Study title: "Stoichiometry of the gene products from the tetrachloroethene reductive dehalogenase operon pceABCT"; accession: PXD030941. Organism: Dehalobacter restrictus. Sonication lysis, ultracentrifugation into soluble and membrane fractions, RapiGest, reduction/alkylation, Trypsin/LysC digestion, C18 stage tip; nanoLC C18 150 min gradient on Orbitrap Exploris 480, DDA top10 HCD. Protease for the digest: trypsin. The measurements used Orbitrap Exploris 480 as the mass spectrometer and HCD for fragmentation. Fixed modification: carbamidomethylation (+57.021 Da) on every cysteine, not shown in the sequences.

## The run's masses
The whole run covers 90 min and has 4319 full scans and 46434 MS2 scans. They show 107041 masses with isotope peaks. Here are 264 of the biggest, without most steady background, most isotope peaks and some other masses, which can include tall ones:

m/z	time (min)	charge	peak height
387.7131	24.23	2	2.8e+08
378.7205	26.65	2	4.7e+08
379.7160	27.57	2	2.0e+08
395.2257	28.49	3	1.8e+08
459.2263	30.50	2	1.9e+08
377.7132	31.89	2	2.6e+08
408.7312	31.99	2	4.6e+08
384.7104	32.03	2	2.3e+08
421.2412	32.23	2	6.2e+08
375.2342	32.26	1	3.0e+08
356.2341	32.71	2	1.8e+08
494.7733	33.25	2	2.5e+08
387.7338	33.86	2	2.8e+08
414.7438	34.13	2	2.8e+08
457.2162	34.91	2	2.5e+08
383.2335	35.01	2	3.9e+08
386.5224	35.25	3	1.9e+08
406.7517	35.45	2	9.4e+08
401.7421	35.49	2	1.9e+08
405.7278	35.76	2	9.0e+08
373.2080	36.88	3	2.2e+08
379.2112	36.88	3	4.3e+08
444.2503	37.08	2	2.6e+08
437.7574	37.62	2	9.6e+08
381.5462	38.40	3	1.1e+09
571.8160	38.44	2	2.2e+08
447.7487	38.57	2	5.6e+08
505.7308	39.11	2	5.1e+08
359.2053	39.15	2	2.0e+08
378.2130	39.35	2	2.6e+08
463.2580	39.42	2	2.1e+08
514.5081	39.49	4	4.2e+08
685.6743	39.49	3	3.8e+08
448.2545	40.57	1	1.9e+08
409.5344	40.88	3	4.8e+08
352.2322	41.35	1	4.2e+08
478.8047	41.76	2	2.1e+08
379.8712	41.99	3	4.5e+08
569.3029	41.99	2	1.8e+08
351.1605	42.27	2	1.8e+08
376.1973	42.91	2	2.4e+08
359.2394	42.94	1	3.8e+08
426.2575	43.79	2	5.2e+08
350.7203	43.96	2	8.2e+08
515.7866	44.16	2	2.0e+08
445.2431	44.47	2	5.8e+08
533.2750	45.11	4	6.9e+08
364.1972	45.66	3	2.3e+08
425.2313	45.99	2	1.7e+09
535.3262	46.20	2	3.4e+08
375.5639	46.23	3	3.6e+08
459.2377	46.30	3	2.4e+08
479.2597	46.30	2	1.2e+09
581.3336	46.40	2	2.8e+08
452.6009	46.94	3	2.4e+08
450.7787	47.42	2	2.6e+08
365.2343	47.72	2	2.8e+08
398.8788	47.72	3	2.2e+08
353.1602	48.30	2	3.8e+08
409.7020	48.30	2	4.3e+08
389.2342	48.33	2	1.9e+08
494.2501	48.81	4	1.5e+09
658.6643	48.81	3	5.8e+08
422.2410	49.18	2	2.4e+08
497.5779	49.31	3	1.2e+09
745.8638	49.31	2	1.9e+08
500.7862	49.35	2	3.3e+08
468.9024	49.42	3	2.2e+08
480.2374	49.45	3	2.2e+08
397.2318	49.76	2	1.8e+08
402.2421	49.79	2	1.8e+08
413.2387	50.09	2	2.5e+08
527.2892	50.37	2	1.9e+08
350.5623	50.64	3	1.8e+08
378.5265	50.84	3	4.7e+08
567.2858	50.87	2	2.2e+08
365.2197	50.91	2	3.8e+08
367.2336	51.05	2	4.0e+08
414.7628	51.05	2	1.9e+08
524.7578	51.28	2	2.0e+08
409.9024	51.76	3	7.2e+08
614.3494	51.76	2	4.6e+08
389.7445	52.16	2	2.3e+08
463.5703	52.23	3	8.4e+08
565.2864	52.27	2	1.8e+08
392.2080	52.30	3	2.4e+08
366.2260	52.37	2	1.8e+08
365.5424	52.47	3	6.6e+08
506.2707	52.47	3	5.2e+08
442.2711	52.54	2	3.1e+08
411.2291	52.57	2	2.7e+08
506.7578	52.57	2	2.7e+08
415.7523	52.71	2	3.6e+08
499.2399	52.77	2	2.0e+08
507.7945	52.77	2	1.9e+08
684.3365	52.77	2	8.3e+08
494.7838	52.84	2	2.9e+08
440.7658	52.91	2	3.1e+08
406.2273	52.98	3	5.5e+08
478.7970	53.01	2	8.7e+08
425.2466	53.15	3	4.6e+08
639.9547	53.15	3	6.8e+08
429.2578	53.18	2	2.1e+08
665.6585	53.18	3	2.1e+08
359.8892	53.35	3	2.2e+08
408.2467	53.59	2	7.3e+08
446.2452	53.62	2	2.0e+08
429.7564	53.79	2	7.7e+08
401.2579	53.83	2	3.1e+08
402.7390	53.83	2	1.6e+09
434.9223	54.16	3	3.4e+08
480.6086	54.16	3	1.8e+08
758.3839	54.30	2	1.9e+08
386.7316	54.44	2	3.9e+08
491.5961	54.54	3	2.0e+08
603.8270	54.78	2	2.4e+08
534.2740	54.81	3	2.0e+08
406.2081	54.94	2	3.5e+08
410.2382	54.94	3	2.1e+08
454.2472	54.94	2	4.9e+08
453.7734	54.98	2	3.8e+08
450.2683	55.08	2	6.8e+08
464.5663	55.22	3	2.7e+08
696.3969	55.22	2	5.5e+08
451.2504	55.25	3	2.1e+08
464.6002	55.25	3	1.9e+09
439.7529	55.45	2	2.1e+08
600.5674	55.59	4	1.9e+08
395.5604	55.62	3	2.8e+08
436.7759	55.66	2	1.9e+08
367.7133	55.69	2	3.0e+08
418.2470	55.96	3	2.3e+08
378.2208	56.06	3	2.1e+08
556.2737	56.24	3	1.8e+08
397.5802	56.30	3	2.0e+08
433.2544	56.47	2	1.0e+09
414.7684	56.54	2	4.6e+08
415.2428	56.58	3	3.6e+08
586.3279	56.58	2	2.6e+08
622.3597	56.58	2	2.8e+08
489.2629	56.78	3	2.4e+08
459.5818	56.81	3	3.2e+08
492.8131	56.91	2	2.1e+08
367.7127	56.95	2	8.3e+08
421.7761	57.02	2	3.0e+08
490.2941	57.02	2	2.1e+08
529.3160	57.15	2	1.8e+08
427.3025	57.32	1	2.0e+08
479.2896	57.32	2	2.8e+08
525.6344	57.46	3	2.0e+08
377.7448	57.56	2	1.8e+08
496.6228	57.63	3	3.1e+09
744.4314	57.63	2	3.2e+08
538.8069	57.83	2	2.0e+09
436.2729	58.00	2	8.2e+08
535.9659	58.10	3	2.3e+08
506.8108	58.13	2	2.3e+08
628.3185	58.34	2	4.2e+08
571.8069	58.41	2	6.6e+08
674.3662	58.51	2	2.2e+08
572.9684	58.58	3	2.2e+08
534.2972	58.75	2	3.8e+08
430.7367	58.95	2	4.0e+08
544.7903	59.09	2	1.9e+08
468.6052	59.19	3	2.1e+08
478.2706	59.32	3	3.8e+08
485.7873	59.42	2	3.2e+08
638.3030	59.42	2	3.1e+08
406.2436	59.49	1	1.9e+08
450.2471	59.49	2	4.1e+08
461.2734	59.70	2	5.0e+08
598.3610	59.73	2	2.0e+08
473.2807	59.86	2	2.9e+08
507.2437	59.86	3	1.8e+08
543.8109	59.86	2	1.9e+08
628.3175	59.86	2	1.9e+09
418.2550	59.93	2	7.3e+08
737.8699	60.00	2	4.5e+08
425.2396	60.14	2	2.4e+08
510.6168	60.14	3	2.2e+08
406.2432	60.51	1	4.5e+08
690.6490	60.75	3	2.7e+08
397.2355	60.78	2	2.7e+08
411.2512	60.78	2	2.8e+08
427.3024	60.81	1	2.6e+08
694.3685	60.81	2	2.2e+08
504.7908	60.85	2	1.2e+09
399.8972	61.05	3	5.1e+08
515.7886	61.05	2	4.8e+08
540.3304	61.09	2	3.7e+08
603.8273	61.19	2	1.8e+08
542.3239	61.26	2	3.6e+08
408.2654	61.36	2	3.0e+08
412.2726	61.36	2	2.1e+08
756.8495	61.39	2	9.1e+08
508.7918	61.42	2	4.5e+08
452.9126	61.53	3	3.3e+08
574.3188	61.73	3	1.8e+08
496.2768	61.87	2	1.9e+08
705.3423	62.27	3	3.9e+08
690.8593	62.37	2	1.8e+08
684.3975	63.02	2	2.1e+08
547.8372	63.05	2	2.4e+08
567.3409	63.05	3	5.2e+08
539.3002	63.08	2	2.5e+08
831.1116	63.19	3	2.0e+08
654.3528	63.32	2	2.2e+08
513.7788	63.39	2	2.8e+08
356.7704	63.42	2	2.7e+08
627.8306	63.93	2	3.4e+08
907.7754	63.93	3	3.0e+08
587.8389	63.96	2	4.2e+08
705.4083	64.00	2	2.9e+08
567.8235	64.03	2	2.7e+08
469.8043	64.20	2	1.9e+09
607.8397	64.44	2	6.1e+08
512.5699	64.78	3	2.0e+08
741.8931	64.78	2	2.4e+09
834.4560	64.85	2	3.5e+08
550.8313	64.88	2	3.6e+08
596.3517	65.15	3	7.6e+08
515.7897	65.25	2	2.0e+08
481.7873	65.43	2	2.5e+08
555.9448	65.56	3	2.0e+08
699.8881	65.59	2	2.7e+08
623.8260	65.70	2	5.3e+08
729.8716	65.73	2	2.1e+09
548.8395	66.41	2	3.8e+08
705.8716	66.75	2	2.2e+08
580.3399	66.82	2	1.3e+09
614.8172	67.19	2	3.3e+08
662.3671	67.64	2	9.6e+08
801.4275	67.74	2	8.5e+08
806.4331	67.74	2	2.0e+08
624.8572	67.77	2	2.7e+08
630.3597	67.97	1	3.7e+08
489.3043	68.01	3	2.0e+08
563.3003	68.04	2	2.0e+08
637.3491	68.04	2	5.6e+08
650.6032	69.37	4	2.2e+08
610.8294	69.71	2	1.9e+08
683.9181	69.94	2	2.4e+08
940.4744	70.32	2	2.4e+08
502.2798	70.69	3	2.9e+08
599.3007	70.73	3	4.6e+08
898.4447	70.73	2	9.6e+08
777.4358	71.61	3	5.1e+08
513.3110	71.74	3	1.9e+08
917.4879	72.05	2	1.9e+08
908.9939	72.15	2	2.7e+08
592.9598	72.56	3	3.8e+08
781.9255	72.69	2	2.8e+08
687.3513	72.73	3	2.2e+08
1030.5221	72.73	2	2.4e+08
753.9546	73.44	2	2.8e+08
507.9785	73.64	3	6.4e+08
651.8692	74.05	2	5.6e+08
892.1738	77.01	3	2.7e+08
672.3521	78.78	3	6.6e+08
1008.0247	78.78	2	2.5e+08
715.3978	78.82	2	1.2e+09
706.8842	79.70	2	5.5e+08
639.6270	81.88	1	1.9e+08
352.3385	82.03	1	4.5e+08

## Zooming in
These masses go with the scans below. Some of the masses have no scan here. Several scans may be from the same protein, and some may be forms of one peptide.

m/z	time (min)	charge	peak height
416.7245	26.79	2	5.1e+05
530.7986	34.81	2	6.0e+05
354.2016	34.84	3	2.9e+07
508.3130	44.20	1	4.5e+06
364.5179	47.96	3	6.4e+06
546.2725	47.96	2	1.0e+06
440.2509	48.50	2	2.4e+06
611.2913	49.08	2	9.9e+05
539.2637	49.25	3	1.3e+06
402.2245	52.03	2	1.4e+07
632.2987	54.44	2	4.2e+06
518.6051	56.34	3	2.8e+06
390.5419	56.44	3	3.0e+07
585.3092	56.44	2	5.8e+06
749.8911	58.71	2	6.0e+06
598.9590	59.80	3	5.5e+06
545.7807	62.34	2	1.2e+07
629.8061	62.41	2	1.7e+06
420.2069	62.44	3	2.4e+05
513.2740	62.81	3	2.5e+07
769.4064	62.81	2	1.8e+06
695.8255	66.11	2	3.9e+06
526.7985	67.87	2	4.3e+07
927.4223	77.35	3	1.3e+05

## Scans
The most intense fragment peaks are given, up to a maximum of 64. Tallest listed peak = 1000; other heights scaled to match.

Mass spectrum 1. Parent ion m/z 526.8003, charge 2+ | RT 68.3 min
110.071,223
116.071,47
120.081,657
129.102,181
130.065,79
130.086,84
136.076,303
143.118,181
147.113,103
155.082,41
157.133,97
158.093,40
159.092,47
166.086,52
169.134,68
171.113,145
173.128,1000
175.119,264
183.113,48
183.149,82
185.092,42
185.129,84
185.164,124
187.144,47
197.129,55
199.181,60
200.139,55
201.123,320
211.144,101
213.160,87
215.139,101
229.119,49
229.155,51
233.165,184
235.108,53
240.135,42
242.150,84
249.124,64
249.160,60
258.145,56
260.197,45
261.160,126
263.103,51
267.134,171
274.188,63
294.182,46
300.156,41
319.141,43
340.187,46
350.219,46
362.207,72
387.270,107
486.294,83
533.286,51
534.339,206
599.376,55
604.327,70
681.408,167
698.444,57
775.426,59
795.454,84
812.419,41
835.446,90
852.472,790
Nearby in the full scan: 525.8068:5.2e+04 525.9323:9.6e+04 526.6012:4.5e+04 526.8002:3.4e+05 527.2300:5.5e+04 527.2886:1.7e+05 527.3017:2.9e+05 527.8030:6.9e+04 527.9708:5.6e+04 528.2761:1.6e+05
Fragment assignments:
y1 +R	175.119
y2 +V	274.188
y3 +L	387.270
y4 +F	534.339
y5 +F	681.408
y6 +N	795.454
y7 +G	852.472
b2 +SL	201.123
b3 +G	258.145
y1-NH3	158.093
y7-NH3	835.446
b2-H2O	183.113
b3-H2O	240.135
a2	173.128
internal LG-CO	143.118
internal LG	171.113
internal LV-CO	185.164
internal LV	213.160
internal FL-CO	233.165
internal FL	261.160
internal GNF	319.141
imm F	120.081
First choice: SLGNFFLVR 99%
Source protein: Cysteine--tRNA ligase (cysS, A0A857DGE8)

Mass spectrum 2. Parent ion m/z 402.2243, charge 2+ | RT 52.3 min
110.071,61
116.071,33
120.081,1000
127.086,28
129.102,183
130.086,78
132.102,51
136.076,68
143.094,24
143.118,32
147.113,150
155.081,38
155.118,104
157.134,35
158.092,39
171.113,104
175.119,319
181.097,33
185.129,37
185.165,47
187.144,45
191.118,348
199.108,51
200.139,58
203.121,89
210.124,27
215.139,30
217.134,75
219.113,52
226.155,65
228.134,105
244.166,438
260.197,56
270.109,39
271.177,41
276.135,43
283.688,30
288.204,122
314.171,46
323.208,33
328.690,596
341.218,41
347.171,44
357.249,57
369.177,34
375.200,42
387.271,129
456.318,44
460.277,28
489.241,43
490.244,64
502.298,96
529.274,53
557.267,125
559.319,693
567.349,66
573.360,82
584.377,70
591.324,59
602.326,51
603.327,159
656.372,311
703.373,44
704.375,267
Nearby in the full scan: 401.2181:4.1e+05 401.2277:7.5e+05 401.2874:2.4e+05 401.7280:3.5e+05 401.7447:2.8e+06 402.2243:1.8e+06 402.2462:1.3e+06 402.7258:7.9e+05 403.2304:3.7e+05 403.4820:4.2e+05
Fragment assignments:
y1 +R	175.119
y2 +I	288.204
y3 +V	387.271
y4 +D	502.298
y5 +G	559.319
y6 +P	656.372
y6(2+)	328.690
y1-NH3	158.092
y2-NH3	271.177
a2	217.134
internal PG-CO	127.086
internal PG	155.081
internal PGD	270.109
internal PGDV	369.177
imm F	120.081
First choice: FPGDVIR 90% / FPGDVLR 10%
The I/L forms fit the peaks equally well.
Source protein: Cysteine--tRNA ligase (cysS, A0A857DGE8)

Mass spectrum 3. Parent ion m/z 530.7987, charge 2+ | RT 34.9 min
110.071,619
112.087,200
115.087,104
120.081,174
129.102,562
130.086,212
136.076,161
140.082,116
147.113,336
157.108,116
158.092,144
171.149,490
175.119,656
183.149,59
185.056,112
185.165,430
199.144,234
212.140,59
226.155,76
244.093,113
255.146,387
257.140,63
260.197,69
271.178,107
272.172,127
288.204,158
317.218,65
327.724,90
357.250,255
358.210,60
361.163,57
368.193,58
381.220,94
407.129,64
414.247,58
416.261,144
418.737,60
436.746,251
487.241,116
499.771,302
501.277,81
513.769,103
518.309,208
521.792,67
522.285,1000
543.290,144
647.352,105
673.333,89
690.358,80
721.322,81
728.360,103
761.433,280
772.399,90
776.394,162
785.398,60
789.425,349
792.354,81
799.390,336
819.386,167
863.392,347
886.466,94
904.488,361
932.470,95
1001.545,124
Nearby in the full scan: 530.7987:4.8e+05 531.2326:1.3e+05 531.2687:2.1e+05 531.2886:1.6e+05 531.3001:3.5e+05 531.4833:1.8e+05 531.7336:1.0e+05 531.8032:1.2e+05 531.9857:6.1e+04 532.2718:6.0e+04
Fragment assignments:
y1 +R	175.119
y2 +P	272.172
y4 +FV	518.309
y5 +E	647.352
y6 +E	776.394
y7 +K	904.488
b3 +RKE	414.247
b4 +E	543.290
b5 +F	690.358
b6 +V	789.425
y1-H2O	157.108
y1-NH3	158.092
y2-NH3	255.146
y4-NH3	501.277
b5-NH3	673.333
b6-NH3	772.399
a6	761.433
p-H2O(2+)	521.792
p-NH3(2+)	522.285
imm R-NH3	112.087
imm F	120.081
First choice: RKEEFVPR 99%
Source protein: Cysteine--tRNA ligase (cysS, A0A857DGE8)

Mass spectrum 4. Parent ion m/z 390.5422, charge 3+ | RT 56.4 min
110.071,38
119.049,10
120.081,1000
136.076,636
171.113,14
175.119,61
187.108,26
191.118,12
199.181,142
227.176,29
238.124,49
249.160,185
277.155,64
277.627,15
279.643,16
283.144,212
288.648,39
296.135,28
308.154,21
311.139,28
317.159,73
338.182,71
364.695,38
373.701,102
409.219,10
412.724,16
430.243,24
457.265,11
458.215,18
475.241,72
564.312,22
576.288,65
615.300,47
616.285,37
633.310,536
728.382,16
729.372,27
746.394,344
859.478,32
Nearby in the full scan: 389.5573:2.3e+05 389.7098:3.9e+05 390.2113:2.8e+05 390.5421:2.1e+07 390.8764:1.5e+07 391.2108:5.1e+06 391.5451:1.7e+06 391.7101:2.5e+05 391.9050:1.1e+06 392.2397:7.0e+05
Fragment assignments:
y1 +R	175.119
y2 +Y	338.182
y3 +H	475.241
y3(2+)	238.124
y4 +T	576.288
y4(2+)	288.648
y5 +G	633.310
y5(2+)	317.159
y6 +L	746.394
y6(2+)	373.701
y7 +L	859.478
y7(2+)	430.243
b2 +FY	311.139
y3-NH3	458.215
y4-H2O(2+)	279.643
y5-H2O	615.300
y5-NH3	616.285
y5-H2O(2+)	308.154
y6-H2O	728.382
y6-NH3	729.372
y6-H2O(2+)	364.695
a2	283.144
internal LG	171.113
internal LL-CO	199.181
internal LL	227.176
internal YL-CO	249.160
internal YL	277.155
internal GTH	296.135
internal LGTH	409.219
imm H	110.071
imm F	120.081
imm Y	136.076
First choice: FYLLGTHYR 99%
Source protein: Cysteine--tRNA ligase (cysS, A0A857DGE8)

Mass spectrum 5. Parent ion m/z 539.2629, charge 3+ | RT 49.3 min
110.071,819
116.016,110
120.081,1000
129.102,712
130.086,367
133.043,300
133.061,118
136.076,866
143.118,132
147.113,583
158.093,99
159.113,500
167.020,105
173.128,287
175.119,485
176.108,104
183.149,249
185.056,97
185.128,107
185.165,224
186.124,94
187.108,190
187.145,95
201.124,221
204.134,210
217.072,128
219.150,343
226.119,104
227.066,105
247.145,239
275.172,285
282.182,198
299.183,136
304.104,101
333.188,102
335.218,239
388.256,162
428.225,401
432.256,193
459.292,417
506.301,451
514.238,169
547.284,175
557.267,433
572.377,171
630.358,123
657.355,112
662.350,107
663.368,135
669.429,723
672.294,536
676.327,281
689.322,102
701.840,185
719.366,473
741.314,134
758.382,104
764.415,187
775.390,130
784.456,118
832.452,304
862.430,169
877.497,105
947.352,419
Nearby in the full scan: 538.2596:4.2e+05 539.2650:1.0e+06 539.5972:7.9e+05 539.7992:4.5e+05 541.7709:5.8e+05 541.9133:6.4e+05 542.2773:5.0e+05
Fragment assignments:
y1 +K	147.113
y2 +G	204.134
y3 +A	275.172
y4 +L	388.256
y5 +A	459.292
y6 +I	572.377
y7 +P	669.429
y7(2+)	335.218
y8 +D	784.456
b3 +RAA	299.183
b4 +E	428.225
b5 +E	557.267
b6 +D	672.294
b8 +CD	947.352
y1-H2O	129.102
y1-NH3	130.086
y2-H2O	186.124
y2-NH3	187.108
internal PIA	282.182
imm C(cam)	133.043
First choice: RAAEEDCDPIALAGK 99%
Source protein: Cysteine--tRNA ligase (cysS, A0A857DGE8)

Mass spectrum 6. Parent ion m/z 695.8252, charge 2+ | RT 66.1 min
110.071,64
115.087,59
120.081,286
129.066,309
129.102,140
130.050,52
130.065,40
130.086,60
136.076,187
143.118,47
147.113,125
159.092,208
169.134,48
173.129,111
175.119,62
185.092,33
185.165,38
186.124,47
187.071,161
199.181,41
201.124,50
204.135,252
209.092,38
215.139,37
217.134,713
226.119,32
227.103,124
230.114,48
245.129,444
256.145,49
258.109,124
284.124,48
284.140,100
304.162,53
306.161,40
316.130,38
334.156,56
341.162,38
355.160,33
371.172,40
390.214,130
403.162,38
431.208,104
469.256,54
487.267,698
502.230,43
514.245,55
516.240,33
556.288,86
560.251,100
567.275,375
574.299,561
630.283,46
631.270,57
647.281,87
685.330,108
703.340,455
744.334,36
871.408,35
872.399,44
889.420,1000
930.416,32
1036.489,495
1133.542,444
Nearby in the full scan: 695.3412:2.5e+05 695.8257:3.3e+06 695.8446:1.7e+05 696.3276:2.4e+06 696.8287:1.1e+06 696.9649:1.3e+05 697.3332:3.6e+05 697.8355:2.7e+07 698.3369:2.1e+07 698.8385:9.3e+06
Fragment assignments:
y1 +K	147.113
y2 +G	204.135
y3 +W	390.214
y4 +P	487.267
y5 +S	574.299
y6 +E	703.340
y7 +W	889.420
y8 +F	1036.489
y9 +P	1133.542
y9(2+)	567.275
b2 +AG	129.066
b3 +E	258.109
b4 +P	355.160
b5 +F	502.230
y1-H2O	129.102
y1-NH3	130.086
y2-H2O	186.124
y4-H2O	469.256
y5-H2O	556.288
y6-H2O	685.330
y7-H2O	871.408
y7-NH3	872.399
a3	230.114
internal SP	185.092
internal GE	187.071
internal EP-H2O	209.092
internal PF-CO	217.134
internal EP	227.103
internal PF	245.129
internal PW-CO	256.145
internal GEP	284.124
internal PW	284.140
internal FW-CO	306.161
internal WE	316.130
internal FW	334.156
internal PWG	341.162
internal SPW	371.172
internal WES	403.162
internal PFW	431.208
internal EPFW	560.251
internal PFWES	647.281
internal PFWESP	744.334
imm F	120.081
imm W	159.092
First choice: AGEPFWESPWGK 99%
Source protein: Cysteine--tRNA ligase (cysS, A0A857DGE8)

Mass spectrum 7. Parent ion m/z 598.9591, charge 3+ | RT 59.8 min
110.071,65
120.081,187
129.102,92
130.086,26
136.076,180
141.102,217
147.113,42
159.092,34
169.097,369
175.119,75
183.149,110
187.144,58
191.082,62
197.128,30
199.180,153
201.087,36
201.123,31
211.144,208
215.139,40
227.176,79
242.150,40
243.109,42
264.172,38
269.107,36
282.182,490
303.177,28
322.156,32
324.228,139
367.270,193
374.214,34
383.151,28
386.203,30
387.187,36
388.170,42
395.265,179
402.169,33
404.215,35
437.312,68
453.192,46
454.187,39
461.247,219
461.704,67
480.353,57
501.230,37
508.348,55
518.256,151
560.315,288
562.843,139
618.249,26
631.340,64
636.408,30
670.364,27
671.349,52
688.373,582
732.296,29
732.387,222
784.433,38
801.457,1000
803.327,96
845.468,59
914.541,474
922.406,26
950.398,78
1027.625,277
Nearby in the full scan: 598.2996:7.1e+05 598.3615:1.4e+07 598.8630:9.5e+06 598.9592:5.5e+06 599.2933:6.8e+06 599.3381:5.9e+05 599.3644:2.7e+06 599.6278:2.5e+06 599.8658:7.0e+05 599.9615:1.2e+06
Fragment assignments:
y1 +K	147.113
y3 +QE	404.215
y4 +N	518.256
y5 +I	631.340
y6 +T	732.387
y7 +I	845.468
b4	618.249
b5 +N	732.296
b6 +A	803.327
b6(2+)	402.169
b7 +F	950.398
y1-H2O	129.102
y1-NH3	130.086
y3-H2O	386.203
y3-NH3	387.187
y4-NH3	501.230
a2	322.156
a3	453.192
a7	922.406
imm H	110.071
imm F	120.081
imm Y	136.076
imm W	159.092
First choice: YWMHNAFITINQEK 99%
Source protein: Cysteine--tRNA ligase (cysS, A0A857DGE8)

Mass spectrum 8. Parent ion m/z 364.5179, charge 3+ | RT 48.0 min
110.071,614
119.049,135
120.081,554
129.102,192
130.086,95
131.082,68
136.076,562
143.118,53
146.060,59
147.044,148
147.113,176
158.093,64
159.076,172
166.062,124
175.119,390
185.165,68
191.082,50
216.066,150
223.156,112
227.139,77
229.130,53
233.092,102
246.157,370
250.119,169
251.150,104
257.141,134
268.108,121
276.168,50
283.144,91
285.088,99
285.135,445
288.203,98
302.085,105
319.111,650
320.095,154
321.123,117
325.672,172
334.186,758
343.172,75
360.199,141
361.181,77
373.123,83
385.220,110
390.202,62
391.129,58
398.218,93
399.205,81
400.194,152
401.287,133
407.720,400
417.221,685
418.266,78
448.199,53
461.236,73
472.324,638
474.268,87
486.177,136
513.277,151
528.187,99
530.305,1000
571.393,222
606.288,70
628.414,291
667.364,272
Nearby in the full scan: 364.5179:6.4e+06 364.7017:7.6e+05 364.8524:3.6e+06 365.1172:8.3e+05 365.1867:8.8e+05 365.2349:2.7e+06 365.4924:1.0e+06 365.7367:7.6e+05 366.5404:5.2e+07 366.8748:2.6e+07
Fragment assignments:
y1 +R	175.119
y2 +A	246.157
y3 +N	360.199
y4 +G	417.221
y5 +L	530.305
y6 +H	667.364
y6(2+)	334.186
y7(2+) +F	407.720
y1-NH3	158.093
y2-NH3	229.130
y3-NH3	343.172
y4-NH3	400.194
y5-NH3	513.277
y5-NH3(2+)	257.141
y6-NH3(2+)	325.672
y7-NH3(2+)	399.205
a2	250.119
internal HL-CO	223.156
internal HL	251.150
internal FH	285.135
internal FHL	398.218
internal YFH	448.199
imm H	110.071
imm F	120.081
imm Y	136.076
First choice: NYFHLGNAR 99%
Source protein: Cysteine--tRNA ligase (cysS, A0A857DGE8)

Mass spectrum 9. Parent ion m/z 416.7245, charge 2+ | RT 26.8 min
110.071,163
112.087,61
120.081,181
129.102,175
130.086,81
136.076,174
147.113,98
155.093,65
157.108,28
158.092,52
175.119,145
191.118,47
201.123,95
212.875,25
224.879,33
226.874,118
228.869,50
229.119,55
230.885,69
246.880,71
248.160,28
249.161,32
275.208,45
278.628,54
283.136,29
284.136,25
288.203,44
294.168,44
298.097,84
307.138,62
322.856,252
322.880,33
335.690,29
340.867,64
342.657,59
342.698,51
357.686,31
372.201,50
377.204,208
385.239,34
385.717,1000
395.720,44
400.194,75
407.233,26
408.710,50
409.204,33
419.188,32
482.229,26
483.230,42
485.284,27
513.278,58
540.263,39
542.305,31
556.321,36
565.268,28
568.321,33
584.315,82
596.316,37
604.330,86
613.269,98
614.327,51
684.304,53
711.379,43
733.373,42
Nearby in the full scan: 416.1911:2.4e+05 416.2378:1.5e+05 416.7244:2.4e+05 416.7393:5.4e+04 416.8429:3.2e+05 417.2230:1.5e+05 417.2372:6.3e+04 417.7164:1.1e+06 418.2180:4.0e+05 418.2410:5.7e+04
Fragment assignments:
y1 +K	147.113
y2 +K	275.208
y5 +VDD	604.330
y6 +E	733.373
b2 +VE	229.119
y1-H2O	129.102
y1-NH3	130.086
a2	201.123
First choice: VEVDDKK 40% / another sequence or form 60%
Source protein: Cysteine--tRNA ligase (cysS, A0A857DGE8), if the peptide is right

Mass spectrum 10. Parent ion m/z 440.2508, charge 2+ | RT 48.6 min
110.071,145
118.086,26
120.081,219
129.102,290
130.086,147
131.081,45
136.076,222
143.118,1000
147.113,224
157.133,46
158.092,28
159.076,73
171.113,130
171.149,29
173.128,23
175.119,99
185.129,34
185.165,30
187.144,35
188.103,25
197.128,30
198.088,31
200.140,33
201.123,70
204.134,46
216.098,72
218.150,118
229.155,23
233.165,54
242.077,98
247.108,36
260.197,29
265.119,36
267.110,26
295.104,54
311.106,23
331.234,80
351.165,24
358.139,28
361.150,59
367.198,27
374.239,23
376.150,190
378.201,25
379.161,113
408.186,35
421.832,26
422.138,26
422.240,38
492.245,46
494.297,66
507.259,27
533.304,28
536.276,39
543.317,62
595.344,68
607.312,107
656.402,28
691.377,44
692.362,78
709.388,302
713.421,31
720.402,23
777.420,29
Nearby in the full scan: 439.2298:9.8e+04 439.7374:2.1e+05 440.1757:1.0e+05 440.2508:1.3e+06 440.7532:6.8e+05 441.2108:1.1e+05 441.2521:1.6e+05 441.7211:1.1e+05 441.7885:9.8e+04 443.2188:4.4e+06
Fragment assignments:
y1 +K	147.113
y2 +A	218.150
y3 +L	331.234
y4 +Y	494.297
y5 +T	595.344
y6 +N	709.388
b2 +GI	171.113
y1-H2O	129.102
y1-NH3	130.086
y2-H2O	200.140
y2-NH3	201.123
y6-H2O	691.377
y6-NH3	692.362
a2	143.118
internal LA-CO	157.133
internal LA	185.129
internal NT-CO	188.103
internal NT-H2O	198.088
internal NT	216.098
internal TY-H2O	247.108
internal TY	265.119
internal NTY-H2O	361.150
internal TYL	378.201
internal NTY	379.161
internal INTY	492.245
imm Y	136.076
First choice: GINTYLAK 98%
Source protein: Cysteine--tRNA ligase (cysS, A0A857DGE8)

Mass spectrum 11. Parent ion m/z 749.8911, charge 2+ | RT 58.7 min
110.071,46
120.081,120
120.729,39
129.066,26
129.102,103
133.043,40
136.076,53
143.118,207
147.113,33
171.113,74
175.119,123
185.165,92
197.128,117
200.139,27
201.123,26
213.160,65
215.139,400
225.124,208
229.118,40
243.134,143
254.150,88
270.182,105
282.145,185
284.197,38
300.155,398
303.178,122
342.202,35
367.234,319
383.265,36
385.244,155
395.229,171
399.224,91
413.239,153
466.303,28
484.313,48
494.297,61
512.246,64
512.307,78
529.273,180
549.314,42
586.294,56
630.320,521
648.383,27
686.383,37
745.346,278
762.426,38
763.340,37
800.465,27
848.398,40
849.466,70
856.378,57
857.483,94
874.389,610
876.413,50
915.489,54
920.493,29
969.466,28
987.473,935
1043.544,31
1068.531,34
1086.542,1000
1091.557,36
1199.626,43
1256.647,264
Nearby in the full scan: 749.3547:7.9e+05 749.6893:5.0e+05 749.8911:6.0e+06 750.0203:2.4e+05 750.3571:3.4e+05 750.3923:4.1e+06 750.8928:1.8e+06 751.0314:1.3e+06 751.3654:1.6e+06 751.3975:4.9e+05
Fragment assignments:
y1 +R	175.119
y3 +GA	303.178
y5 +PE	529.273
y6 +T	630.320
y7 +D	745.346
y8 +E	874.389
y9 +I	987.473
y10 +V	1086.542
y11 +I	1199.626
y12 +G	1256.647
b2 +EI	243.134
b3 +G	300.155
b4 +I	413.239
b5 +V	512.307
y5-NH3	512.246
y8-H2O	856.378
y9-H2O	969.466
y10-H2O	1068.531
b2-H2O	225.124
b3-H2O	282.145
b4-H2O	395.229
b5-H2O	494.297
a2	215.139
a4	385.244
a5	484.313
internal GA	129.066
internal IG-CO	143.118
internal IG	171.113
internal IV-CO	185.165
internal IV	213.160
internal GIV	270.182
internal IGI	284.197
internal VIE	342.202
internal IGIV	383.265
First choice: EIGIVIEDTPEGAR 99%
Source protein: Cysteine--tRNA ligase (cysS, A0A857DGE8)
Further peaks fit a co-eluting peptide: KYEPACVFCGNASNVQVFR (3+), giving y4 549.314, y5 648.383, y6 762.426, b7 848.398, y8 920.493, y10 1091.557

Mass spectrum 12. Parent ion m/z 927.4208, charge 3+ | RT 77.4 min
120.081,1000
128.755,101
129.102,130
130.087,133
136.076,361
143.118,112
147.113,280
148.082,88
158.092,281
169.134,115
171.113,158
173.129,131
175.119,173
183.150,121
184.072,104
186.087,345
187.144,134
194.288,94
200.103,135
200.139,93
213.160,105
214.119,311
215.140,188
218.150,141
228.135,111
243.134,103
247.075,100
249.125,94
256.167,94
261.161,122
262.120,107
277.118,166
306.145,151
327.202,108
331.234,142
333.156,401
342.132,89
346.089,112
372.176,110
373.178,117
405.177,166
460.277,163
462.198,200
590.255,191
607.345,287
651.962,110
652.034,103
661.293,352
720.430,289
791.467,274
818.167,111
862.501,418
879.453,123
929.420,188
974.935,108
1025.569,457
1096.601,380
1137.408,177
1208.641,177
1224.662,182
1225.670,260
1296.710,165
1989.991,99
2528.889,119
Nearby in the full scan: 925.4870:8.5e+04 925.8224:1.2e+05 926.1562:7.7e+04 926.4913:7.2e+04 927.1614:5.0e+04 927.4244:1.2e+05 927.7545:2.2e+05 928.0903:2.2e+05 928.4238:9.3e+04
Fragment assignments:
y1 +K	147.113
y2 +A	218.150
y3 +L	331.234
y4 +E	460.277
y5 +F	607.345
y6 +L	720.430
y7 +A	791.467
y8 +A	862.501
y9 +Y	1025.569
y10 +A	1096.601
y11 +Q	1224.662
b2 +NA	186.087
b3 +F	333.156
b4 +E	462.198
b5 +Q	590.255
b6 +A	661.293
b10	1137.408
y1-H2O	129.102
y1-NH3	130.087
y2-H2O	200.139
a2	158.092
internal QA	200.103
internal EL-CO	215.140
internal EL	243.134
internal MD	247.075
internal FE-CO	249.125
internal AAL	256.167
internal LF	261.161
internal FN	262.120
internal FE	277.118
internal AYA	306.145
internal DDD	346.089
internal FEQ	405.177
imm F	120.081
imm Y	136.076
y11 iso1	1225.670
First choice: NAFEQAMDDDFNSAQAYAALFELAK 99%
Source protein: Cysteine--tRNA ligase (cysS, A0A857DGE8)

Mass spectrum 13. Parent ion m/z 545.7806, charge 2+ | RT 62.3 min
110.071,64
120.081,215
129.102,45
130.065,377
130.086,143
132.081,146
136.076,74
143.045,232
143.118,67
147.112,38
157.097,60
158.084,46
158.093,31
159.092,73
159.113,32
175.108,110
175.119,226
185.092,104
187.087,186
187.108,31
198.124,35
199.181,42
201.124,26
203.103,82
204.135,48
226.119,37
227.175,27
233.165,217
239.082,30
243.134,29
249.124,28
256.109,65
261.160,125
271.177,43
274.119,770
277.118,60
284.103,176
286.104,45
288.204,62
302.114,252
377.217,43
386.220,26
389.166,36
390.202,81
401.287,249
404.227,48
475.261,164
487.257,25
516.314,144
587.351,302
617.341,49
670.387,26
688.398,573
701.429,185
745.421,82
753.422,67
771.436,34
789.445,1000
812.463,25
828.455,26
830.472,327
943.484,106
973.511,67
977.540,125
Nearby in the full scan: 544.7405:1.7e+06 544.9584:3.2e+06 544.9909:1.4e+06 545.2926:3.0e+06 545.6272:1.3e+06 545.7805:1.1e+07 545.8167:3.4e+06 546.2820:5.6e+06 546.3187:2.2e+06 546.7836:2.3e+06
Fragment assignments:
y1 +R	175.119
y2 +I	288.204
y3 +L	401.287
y4 +D	516.314
y5 +A	587.351
y6 +T	688.398
y7 +T	789.445
b2 +DW	302.114
y1-NH3	158.093
y2-NH3	271.177
y6-H2O	670.387
y7-H2O	771.436
y7-H2O(2+)	386.220
b2-H2O	284.103
a2	274.119
internal TT-CO	175.108
internal TT-H2O	185.092
internal LI-CO	199.181
internal TT	203.103
internal LI	227.175
internal TTAD	389.166
imm W	159.092
First choice: DWTTADLIR 99%
Source protein: Cysteine--tRNA ligase (cysS, A0A857DGE8)

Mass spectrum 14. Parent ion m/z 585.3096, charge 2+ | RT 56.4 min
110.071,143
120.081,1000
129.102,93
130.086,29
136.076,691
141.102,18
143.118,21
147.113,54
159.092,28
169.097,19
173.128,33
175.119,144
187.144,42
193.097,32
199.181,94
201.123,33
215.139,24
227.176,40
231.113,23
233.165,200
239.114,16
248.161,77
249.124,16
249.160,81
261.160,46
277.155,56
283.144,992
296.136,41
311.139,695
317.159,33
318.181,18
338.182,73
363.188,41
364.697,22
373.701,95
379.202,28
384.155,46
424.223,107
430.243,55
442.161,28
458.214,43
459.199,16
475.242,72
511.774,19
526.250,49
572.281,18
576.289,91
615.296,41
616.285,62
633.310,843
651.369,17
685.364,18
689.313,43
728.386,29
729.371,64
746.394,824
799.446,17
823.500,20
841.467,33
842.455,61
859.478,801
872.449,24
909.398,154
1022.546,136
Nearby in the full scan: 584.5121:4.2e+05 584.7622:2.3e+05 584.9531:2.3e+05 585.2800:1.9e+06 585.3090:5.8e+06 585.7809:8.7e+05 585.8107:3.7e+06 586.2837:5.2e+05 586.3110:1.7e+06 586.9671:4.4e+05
The same neutral mass as scan 4, at another charge and at about the same time. Recurring here: scan 4's y3, y4, y5, y5(2+), y6, y6(2+), y7 and y7(2+).
Fragment assignments:
y1 +R	175.119
y2 +Y	338.182
y3 +H	475.242
y4 +T	576.289
y5 +G	633.310
y5(2+)	317.159
y6 +L	746.394
y6(2+)	373.701
y7 +L	859.478
y7(2+)	430.243
y8 +Y	1022.546
y8(2+)	511.774
b2 +FY	311.139
b3 +L	424.223
y3-NH3	458.214
y5-H2O	615.296
y5-NH3	616.285
y6-H2O	728.386
y6-NH3	729.371
y6-H2O(2+)	364.697
y7-H2O	841.467
y7-NH3	842.455
a2	283.144
internal LL-CO	199.181
internal LL	227.176
internal TH	239.114
internal YL-CO	249.160
internal YL	277.155
internal GTH	296.136
internal GTHY	459.199
imm H	110.071
imm F	120.081
imm Y	136.076
First choice: FYLLGTHYR 99%
Source protein: Cysteine--tRNA ligase (cysS, A0A857DGE8)

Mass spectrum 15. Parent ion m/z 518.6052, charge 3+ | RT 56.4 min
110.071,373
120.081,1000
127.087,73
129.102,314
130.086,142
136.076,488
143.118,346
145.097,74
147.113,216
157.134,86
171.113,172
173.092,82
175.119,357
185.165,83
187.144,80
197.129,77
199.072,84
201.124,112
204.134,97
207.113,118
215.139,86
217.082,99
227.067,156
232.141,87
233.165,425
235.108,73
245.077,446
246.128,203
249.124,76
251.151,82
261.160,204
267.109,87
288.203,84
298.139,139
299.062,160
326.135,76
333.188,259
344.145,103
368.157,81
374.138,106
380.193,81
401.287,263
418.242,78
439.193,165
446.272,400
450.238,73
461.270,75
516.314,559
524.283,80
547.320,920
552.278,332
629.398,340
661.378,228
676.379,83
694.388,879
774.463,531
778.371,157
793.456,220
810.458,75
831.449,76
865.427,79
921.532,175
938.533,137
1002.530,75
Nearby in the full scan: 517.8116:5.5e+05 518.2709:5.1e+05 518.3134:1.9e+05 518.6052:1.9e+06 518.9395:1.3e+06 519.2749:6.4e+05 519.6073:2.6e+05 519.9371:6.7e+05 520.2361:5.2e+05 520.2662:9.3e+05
Fragment assignments:
y1 +R	175.119
y2 +I	288.203
y3 +I	401.287
y4 +D	516.314
y5 +I	629.398
y8 +PEM[+15.9949]	1002.530
b2 +AT	173.092
b4 +EH	439.193
b5 +I	552.278
b7 +PE	778.371
y8-CH4SO	938.533
a2	145.097
a5	524.283
internal TEH	368.157
internal PEM[+15.9949]	374.138
internal EHI	380.193
imm H	110.071
First choice: ATEHIPEM[+15.9949]IDIIR 99%
Source protein: Cysteine--tRNA ligase (cysS, A0A857DGE8)

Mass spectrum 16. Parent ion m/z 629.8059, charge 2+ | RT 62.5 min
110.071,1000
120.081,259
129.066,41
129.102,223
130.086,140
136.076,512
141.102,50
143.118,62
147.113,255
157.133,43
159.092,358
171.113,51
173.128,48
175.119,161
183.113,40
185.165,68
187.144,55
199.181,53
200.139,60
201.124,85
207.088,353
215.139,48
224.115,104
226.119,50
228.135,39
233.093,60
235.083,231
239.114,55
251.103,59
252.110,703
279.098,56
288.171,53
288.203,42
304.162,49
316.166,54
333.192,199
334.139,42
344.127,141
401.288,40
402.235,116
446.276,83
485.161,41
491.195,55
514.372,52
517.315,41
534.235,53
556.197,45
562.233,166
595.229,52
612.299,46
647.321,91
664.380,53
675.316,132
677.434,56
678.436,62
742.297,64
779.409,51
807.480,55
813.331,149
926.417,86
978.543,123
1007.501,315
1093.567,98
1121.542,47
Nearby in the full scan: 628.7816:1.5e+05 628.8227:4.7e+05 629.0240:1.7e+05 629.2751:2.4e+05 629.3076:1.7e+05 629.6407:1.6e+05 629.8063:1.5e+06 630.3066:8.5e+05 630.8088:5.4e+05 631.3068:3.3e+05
Fragment assignments:
y1 +K	147.113
y2 +W	333.192
y3 +L	446.276
y4 +A	517.315
y5 +F	664.380
y6 +D	779.409
y8 +PM	1007.501
y9 +N	1121.542
b2 +HN	252.110
b5 +PMD	595.229
b6 +F	742.297
b7 +A	813.331
b8 +L	926.417
y1-H2O	129.102
y1-NH3	130.086
y2-NH3	316.166
b2-NH3	235.083
a2	224.115
internal DFA	334.139
internal PMD	344.127
internal PMDF	491.195
internal PMDFA	562.233
internal PMDFAL	675.316
imm H	110.071
imm F	120.081
imm W	159.092
First choice: HNPMDFALWK 99%
Source protein: Cysteine--tRNA ligase (cysS, A0A857DGE8)

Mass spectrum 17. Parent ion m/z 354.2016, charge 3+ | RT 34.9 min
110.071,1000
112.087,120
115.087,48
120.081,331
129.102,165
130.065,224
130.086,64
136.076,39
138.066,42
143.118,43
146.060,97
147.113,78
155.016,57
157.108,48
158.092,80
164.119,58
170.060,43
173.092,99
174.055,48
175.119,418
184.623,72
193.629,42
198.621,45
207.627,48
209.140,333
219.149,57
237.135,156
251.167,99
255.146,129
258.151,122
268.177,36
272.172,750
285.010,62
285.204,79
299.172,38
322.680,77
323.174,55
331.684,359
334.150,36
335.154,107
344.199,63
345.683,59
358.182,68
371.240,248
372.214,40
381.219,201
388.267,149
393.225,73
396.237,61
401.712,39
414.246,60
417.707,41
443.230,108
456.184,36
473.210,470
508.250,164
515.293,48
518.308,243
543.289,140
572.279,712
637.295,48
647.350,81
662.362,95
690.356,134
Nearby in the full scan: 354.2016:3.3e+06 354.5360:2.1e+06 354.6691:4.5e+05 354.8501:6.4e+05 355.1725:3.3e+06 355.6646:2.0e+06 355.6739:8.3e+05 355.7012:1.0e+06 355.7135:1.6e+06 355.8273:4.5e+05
Same neutral mass as scan 3, at another charge and at about the same time. Shared peaks include that scan's b3, b4, b5, y1, y2, y4 and y5.
Fragment assignments:
y1 +R	175.119
y2 +P	272.172
y3 +V	371.240
y4 +F	518.308
y5 +E	647.350
b2 +RK	285.204
b3 +E	414.246
b3(2+)	207.627
b4 +E	543.289
b5 +F	690.356
b5(2+)	345.683
y1-H2O	157.108
y1-NH3	158.092
y2-NH3	255.146
b2-NH3	268.177
b3-H2O	396.237
b3-H2O(2+)	198.621
a4	515.293
a5	662.362
internal FVP	344.199
imm R-NH3	112.087
imm F	120.081
First choice: RKEEFVPR 99%
Source protein: Cysteine--tRNA ligase (cysS, A0A857DGE8)

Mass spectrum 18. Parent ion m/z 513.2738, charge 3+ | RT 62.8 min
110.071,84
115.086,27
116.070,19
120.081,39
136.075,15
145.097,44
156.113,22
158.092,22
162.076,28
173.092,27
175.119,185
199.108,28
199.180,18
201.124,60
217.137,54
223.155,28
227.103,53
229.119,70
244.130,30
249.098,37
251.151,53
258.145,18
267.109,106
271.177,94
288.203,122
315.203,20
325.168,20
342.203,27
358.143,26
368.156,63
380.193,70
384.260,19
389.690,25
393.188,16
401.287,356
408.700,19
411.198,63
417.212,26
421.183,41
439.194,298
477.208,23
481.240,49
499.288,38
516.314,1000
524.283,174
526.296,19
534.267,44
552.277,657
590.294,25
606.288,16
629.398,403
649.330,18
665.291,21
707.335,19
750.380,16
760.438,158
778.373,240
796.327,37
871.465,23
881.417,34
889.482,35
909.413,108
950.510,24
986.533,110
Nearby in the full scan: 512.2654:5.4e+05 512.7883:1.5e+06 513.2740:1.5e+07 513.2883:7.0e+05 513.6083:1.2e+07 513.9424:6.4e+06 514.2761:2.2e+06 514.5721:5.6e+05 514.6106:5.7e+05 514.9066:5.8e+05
Against scan 15, this peptide measures about 15.99 Da lighter. Recurring here: scan 15's b4, b5, b7, y1, y2, y3, y4 and y5. Shifted by that mass: that scan's y8 to 986.533.
Fragment assignments:
y1 +R	175.119
y2 +I	288.203
y3 +I	401.287
y4 +D	516.314
y5 +I	629.398
y5(2+)	315.203
y6 +M	760.438
y7 +E	889.482
y8 +P	986.533
b2 +AT	173.092
b4 +EH	439.194
b5 +I	552.277
b6 +P	649.330
b6(2+)	325.168
b7 +E	778.373
b7(2+)	389.690
b8 +M	909.413
y1-NH3	158.092
y2-NH3	271.177
y3-NH3	384.260
y4-NH3	499.288
y7-H2O	871.465
b4-H2O	421.183
b5-H2O	534.267
a2	145.097
a4	411.198
a5	524.283
a7	750.380
a8	881.417
internal PE-CO	199.108
internal ID-CO	201.124
internal HI-CO	223.155
internal PE	227.103
internal ID	229.119
internal EH-H2O	249.098
internal HI	251.151
internal EH	267.109
internal IDI	342.203
internal PEM	358.143
internal TEH	368.156
internal EHI	380.193
internal TEHI	481.240
imm H	110.071
First choice: ATEHIPEMIDIIR 99%
Source protein: Cysteine--tRNA ligase (cysS, A0A857DGE8)

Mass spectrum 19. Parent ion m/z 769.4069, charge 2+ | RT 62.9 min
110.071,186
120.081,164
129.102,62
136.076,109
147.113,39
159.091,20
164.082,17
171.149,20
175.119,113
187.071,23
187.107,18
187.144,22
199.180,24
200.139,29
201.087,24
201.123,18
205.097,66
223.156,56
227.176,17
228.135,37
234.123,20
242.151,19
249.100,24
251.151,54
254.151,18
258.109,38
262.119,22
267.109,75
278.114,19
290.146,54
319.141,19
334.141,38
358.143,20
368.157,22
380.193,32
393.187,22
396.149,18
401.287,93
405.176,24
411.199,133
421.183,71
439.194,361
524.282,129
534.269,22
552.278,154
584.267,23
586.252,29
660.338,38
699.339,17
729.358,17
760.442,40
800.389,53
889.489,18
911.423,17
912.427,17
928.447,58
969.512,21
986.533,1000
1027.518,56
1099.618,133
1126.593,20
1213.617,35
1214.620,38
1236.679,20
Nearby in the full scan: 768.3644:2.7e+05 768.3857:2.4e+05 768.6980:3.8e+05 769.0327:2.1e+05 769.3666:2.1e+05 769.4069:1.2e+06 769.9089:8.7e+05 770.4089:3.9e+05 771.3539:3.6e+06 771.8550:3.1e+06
Same neutral mass as scan 18, at another charge and at about the same time. Shared peaks include scan 18's b4, b5, y1, y3, y6, y7 and y8.
Fragment assignments:
y1 +R	175.119
y3 +II	401.287
y6 +MID	760.442
y7 +E	889.489
y8 +P	986.533
y9 +I	1099.618
y10 +H	1236.679
b4	439.194
b5 +I	552.278
y8-NH3	969.512
b4-H2O	421.183
b5-H2O	534.269
a4	411.199
a5	524.282
internal II-CO	199.180
internal HI-CO	223.156
internal II	227.176
internal EH-H2O	249.100
internal HI	251.151
internal EH	267.109
internal PEM	358.143
internal TEH	368.157
internal EHI	380.193
internal PEMID	586.252
internal PEMIDI	699.339
imm H	110.071
First choice: ATEHIPEMIDIIR 99%
Source protein: Cysteine--tRNA ligase (cysS, A0A857DGE8)

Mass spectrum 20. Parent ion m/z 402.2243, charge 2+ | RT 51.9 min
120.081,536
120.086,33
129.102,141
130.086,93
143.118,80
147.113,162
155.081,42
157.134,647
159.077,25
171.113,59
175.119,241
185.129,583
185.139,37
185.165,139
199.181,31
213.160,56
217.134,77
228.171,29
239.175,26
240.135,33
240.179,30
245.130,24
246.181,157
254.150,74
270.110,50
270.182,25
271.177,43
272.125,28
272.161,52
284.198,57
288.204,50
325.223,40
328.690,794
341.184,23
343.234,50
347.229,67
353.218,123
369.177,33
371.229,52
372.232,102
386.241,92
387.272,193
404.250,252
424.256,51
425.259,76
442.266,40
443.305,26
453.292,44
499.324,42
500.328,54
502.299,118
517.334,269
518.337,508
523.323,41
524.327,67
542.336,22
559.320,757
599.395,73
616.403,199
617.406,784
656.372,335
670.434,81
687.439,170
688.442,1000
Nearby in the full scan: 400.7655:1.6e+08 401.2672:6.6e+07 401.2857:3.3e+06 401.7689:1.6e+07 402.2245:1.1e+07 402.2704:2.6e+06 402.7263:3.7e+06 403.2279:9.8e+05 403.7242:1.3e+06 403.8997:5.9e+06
The same precursor as scan 2 and at about the same time. Shared peaks include that scan's y1, y2, y3, y4, y5, y6 and y6(2+).
Fragment assignments:
y1 +R	175.119
y2 +I	288.204
y3 +V	387.272
y4 +D	502.299
y5 +G	559.320
y6 +P	656.372
y6(2+)	328.690
b2 +FP	245.130
y2-NH3	271.177
a2	217.134
internal PGD	270.110
internal GDV	272.125
internal PGDV	369.177
imm F	120.081
First choice: FPGDVIR 90% / FPGDVLR 10%
The I/L forms fit the peaks equally well.
Source protein: Cysteine--tRNA ligase (cysS, A0A857DGE8)

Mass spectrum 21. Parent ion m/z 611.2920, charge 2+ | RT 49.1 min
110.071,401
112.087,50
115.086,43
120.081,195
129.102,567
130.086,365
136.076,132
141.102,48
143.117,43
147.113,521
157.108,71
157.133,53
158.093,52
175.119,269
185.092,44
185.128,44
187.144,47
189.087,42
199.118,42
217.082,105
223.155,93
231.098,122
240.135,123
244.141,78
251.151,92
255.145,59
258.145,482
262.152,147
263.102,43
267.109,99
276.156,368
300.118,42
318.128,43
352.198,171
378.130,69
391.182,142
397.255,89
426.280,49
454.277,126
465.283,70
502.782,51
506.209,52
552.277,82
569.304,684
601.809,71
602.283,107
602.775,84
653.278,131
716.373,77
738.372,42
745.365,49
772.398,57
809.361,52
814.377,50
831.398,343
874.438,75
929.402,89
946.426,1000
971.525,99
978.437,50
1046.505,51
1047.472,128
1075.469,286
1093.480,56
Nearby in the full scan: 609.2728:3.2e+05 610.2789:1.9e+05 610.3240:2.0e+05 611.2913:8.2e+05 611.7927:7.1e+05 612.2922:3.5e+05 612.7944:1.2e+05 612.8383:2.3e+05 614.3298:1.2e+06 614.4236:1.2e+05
Fragment assignments:
y1 +K	147.113
y2 +E	276.156
y3 +D	391.182
y4 +D	506.209
y5 +F	653.278
y8 +PLD	978.437
b2 +RS	244.141
b4 +PL	454.277
b5 +D	569.304
b6 +F	716.373
b7 +D	831.398
b8 +D	946.426
b9 +E	1075.469
y1-H2O	129.102
y1-NH3	130.086
y2-H2O	258.145
y9-H2O	1047.472
b5-NH3	552.277
b7-NH3	814.377
b8-NH3	929.402
a4	426.280
p-H2O(2+)	602.283
p-NH3(2+)	602.775
internal SP	185.092
internal DF	263.102
internal DFD	378.130
imm R-NH3	112.087
imm F	120.081
First choice: RSPLDFDDEK 99%
Source protein: Cysteine--tRNA ligase (cysS, A0A857DGE8)

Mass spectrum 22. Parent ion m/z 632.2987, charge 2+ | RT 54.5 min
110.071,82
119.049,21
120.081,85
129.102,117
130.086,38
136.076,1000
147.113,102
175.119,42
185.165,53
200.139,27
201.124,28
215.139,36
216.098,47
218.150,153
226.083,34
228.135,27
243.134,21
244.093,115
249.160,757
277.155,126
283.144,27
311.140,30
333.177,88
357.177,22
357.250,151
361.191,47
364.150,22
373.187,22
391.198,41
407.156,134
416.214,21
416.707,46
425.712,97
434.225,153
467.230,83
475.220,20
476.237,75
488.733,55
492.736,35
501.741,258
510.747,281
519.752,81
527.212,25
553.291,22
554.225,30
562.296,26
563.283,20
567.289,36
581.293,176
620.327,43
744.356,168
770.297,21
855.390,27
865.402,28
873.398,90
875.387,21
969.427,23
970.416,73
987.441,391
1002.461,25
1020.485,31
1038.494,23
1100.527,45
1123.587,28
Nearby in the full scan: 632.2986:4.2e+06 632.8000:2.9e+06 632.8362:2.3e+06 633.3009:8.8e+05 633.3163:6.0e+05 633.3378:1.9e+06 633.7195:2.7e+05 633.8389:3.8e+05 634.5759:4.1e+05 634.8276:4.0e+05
Fragment assignments:
y1 +K	147.113
y2 +A	218.150
y3 +D	333.177
y4 +T	434.225
y5 +F	581.293
y6 +Y	744.356
y7 +E	873.398
y8 +N	987.441
y9 +I	1100.527
b2 +YI	277.155
b3 +N	391.198
y1-H2O	129.102
y1-NH3	130.086
y2-H2O	200.139
y2-NH3	201.124
y4-H2O	416.214
y5-H2O	563.283
y7-H2O	855.390
y8-H2O	969.427
y8-NH3	970.416
b3-H2O	373.187
a2	249.160
internal NE-CO	216.098
internal NE-H2O	226.083
internal IN	228.135
internal NE	244.093
internal YF-CO	283.144
internal YF	311.140
internal INE	357.177
internal FTD	364.150
internal NEY	407.156
internal YFTD	527.212
internal NEYF	554.225
imm F	120.081
imm Y	136.076
First choice: YINEYFTDAK 99%
Source protein: Cysteine--tRNA ligase (cysS, A0A857DGE8)

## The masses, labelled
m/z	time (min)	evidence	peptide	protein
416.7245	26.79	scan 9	VEVDDKK (only a guess)	cysS, if the peptide is right
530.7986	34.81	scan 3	RKEEFVPR	cysS
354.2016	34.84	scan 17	RKEEFVPR	cysS
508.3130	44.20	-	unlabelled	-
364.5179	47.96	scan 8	NYFHLGNAR	cysS
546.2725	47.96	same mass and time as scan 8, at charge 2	NYFHLGNAR	cysS
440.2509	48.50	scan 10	GINTYLAK	cysS
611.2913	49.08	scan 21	RSPLDFDDEK	cysS
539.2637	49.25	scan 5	RAAEEDCDPIALAGK	cysS
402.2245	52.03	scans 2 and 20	FPGDVIR	cysS
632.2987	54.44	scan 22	YINEYFTDAK	cysS
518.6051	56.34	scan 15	ATEHIPEM[+15.9949]IDIIR	cysS
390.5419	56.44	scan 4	FYLLGTHYR	cysS
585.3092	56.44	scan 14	FYLLGTHYR	cysS
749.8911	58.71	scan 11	EIGIVIEDTPEGAR	cysS
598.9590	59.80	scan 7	YWMHNAFITINQEK	cysS
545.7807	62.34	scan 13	DWTTADLIR	cysS
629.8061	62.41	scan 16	HNPMDFALWK	cysS
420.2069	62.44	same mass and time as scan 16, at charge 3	HNPMDFALWK	cysS
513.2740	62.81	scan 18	ATEHIPEMIDIIR	cysS
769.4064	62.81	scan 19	ATEHIPEMIDIIR	cysS
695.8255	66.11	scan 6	AGEPFWESPWGK	cysS
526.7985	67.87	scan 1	SLGNFFLVR	cysS
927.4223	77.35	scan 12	NAFEQAMDDDFNSAQAYAALFELAK	cysS

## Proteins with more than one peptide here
- Scans 1, 2, 3, 4, 5, 6, 7, 8, 10, 11, 12, 13, 14, 15, 16, 17, 18, 19, 20, 21 and 22: 16 peptides of Cysteine--tRNA ligase (cysS, A0A857DGE8). These scans cover residues 12-19, 35-43, 78-102, 115-127, 176-185, 189-200, 254-267, 271-279, 285-309, 366-398, 457-465 and 470-483 of its 487 residues. Scan 9 may belong here too.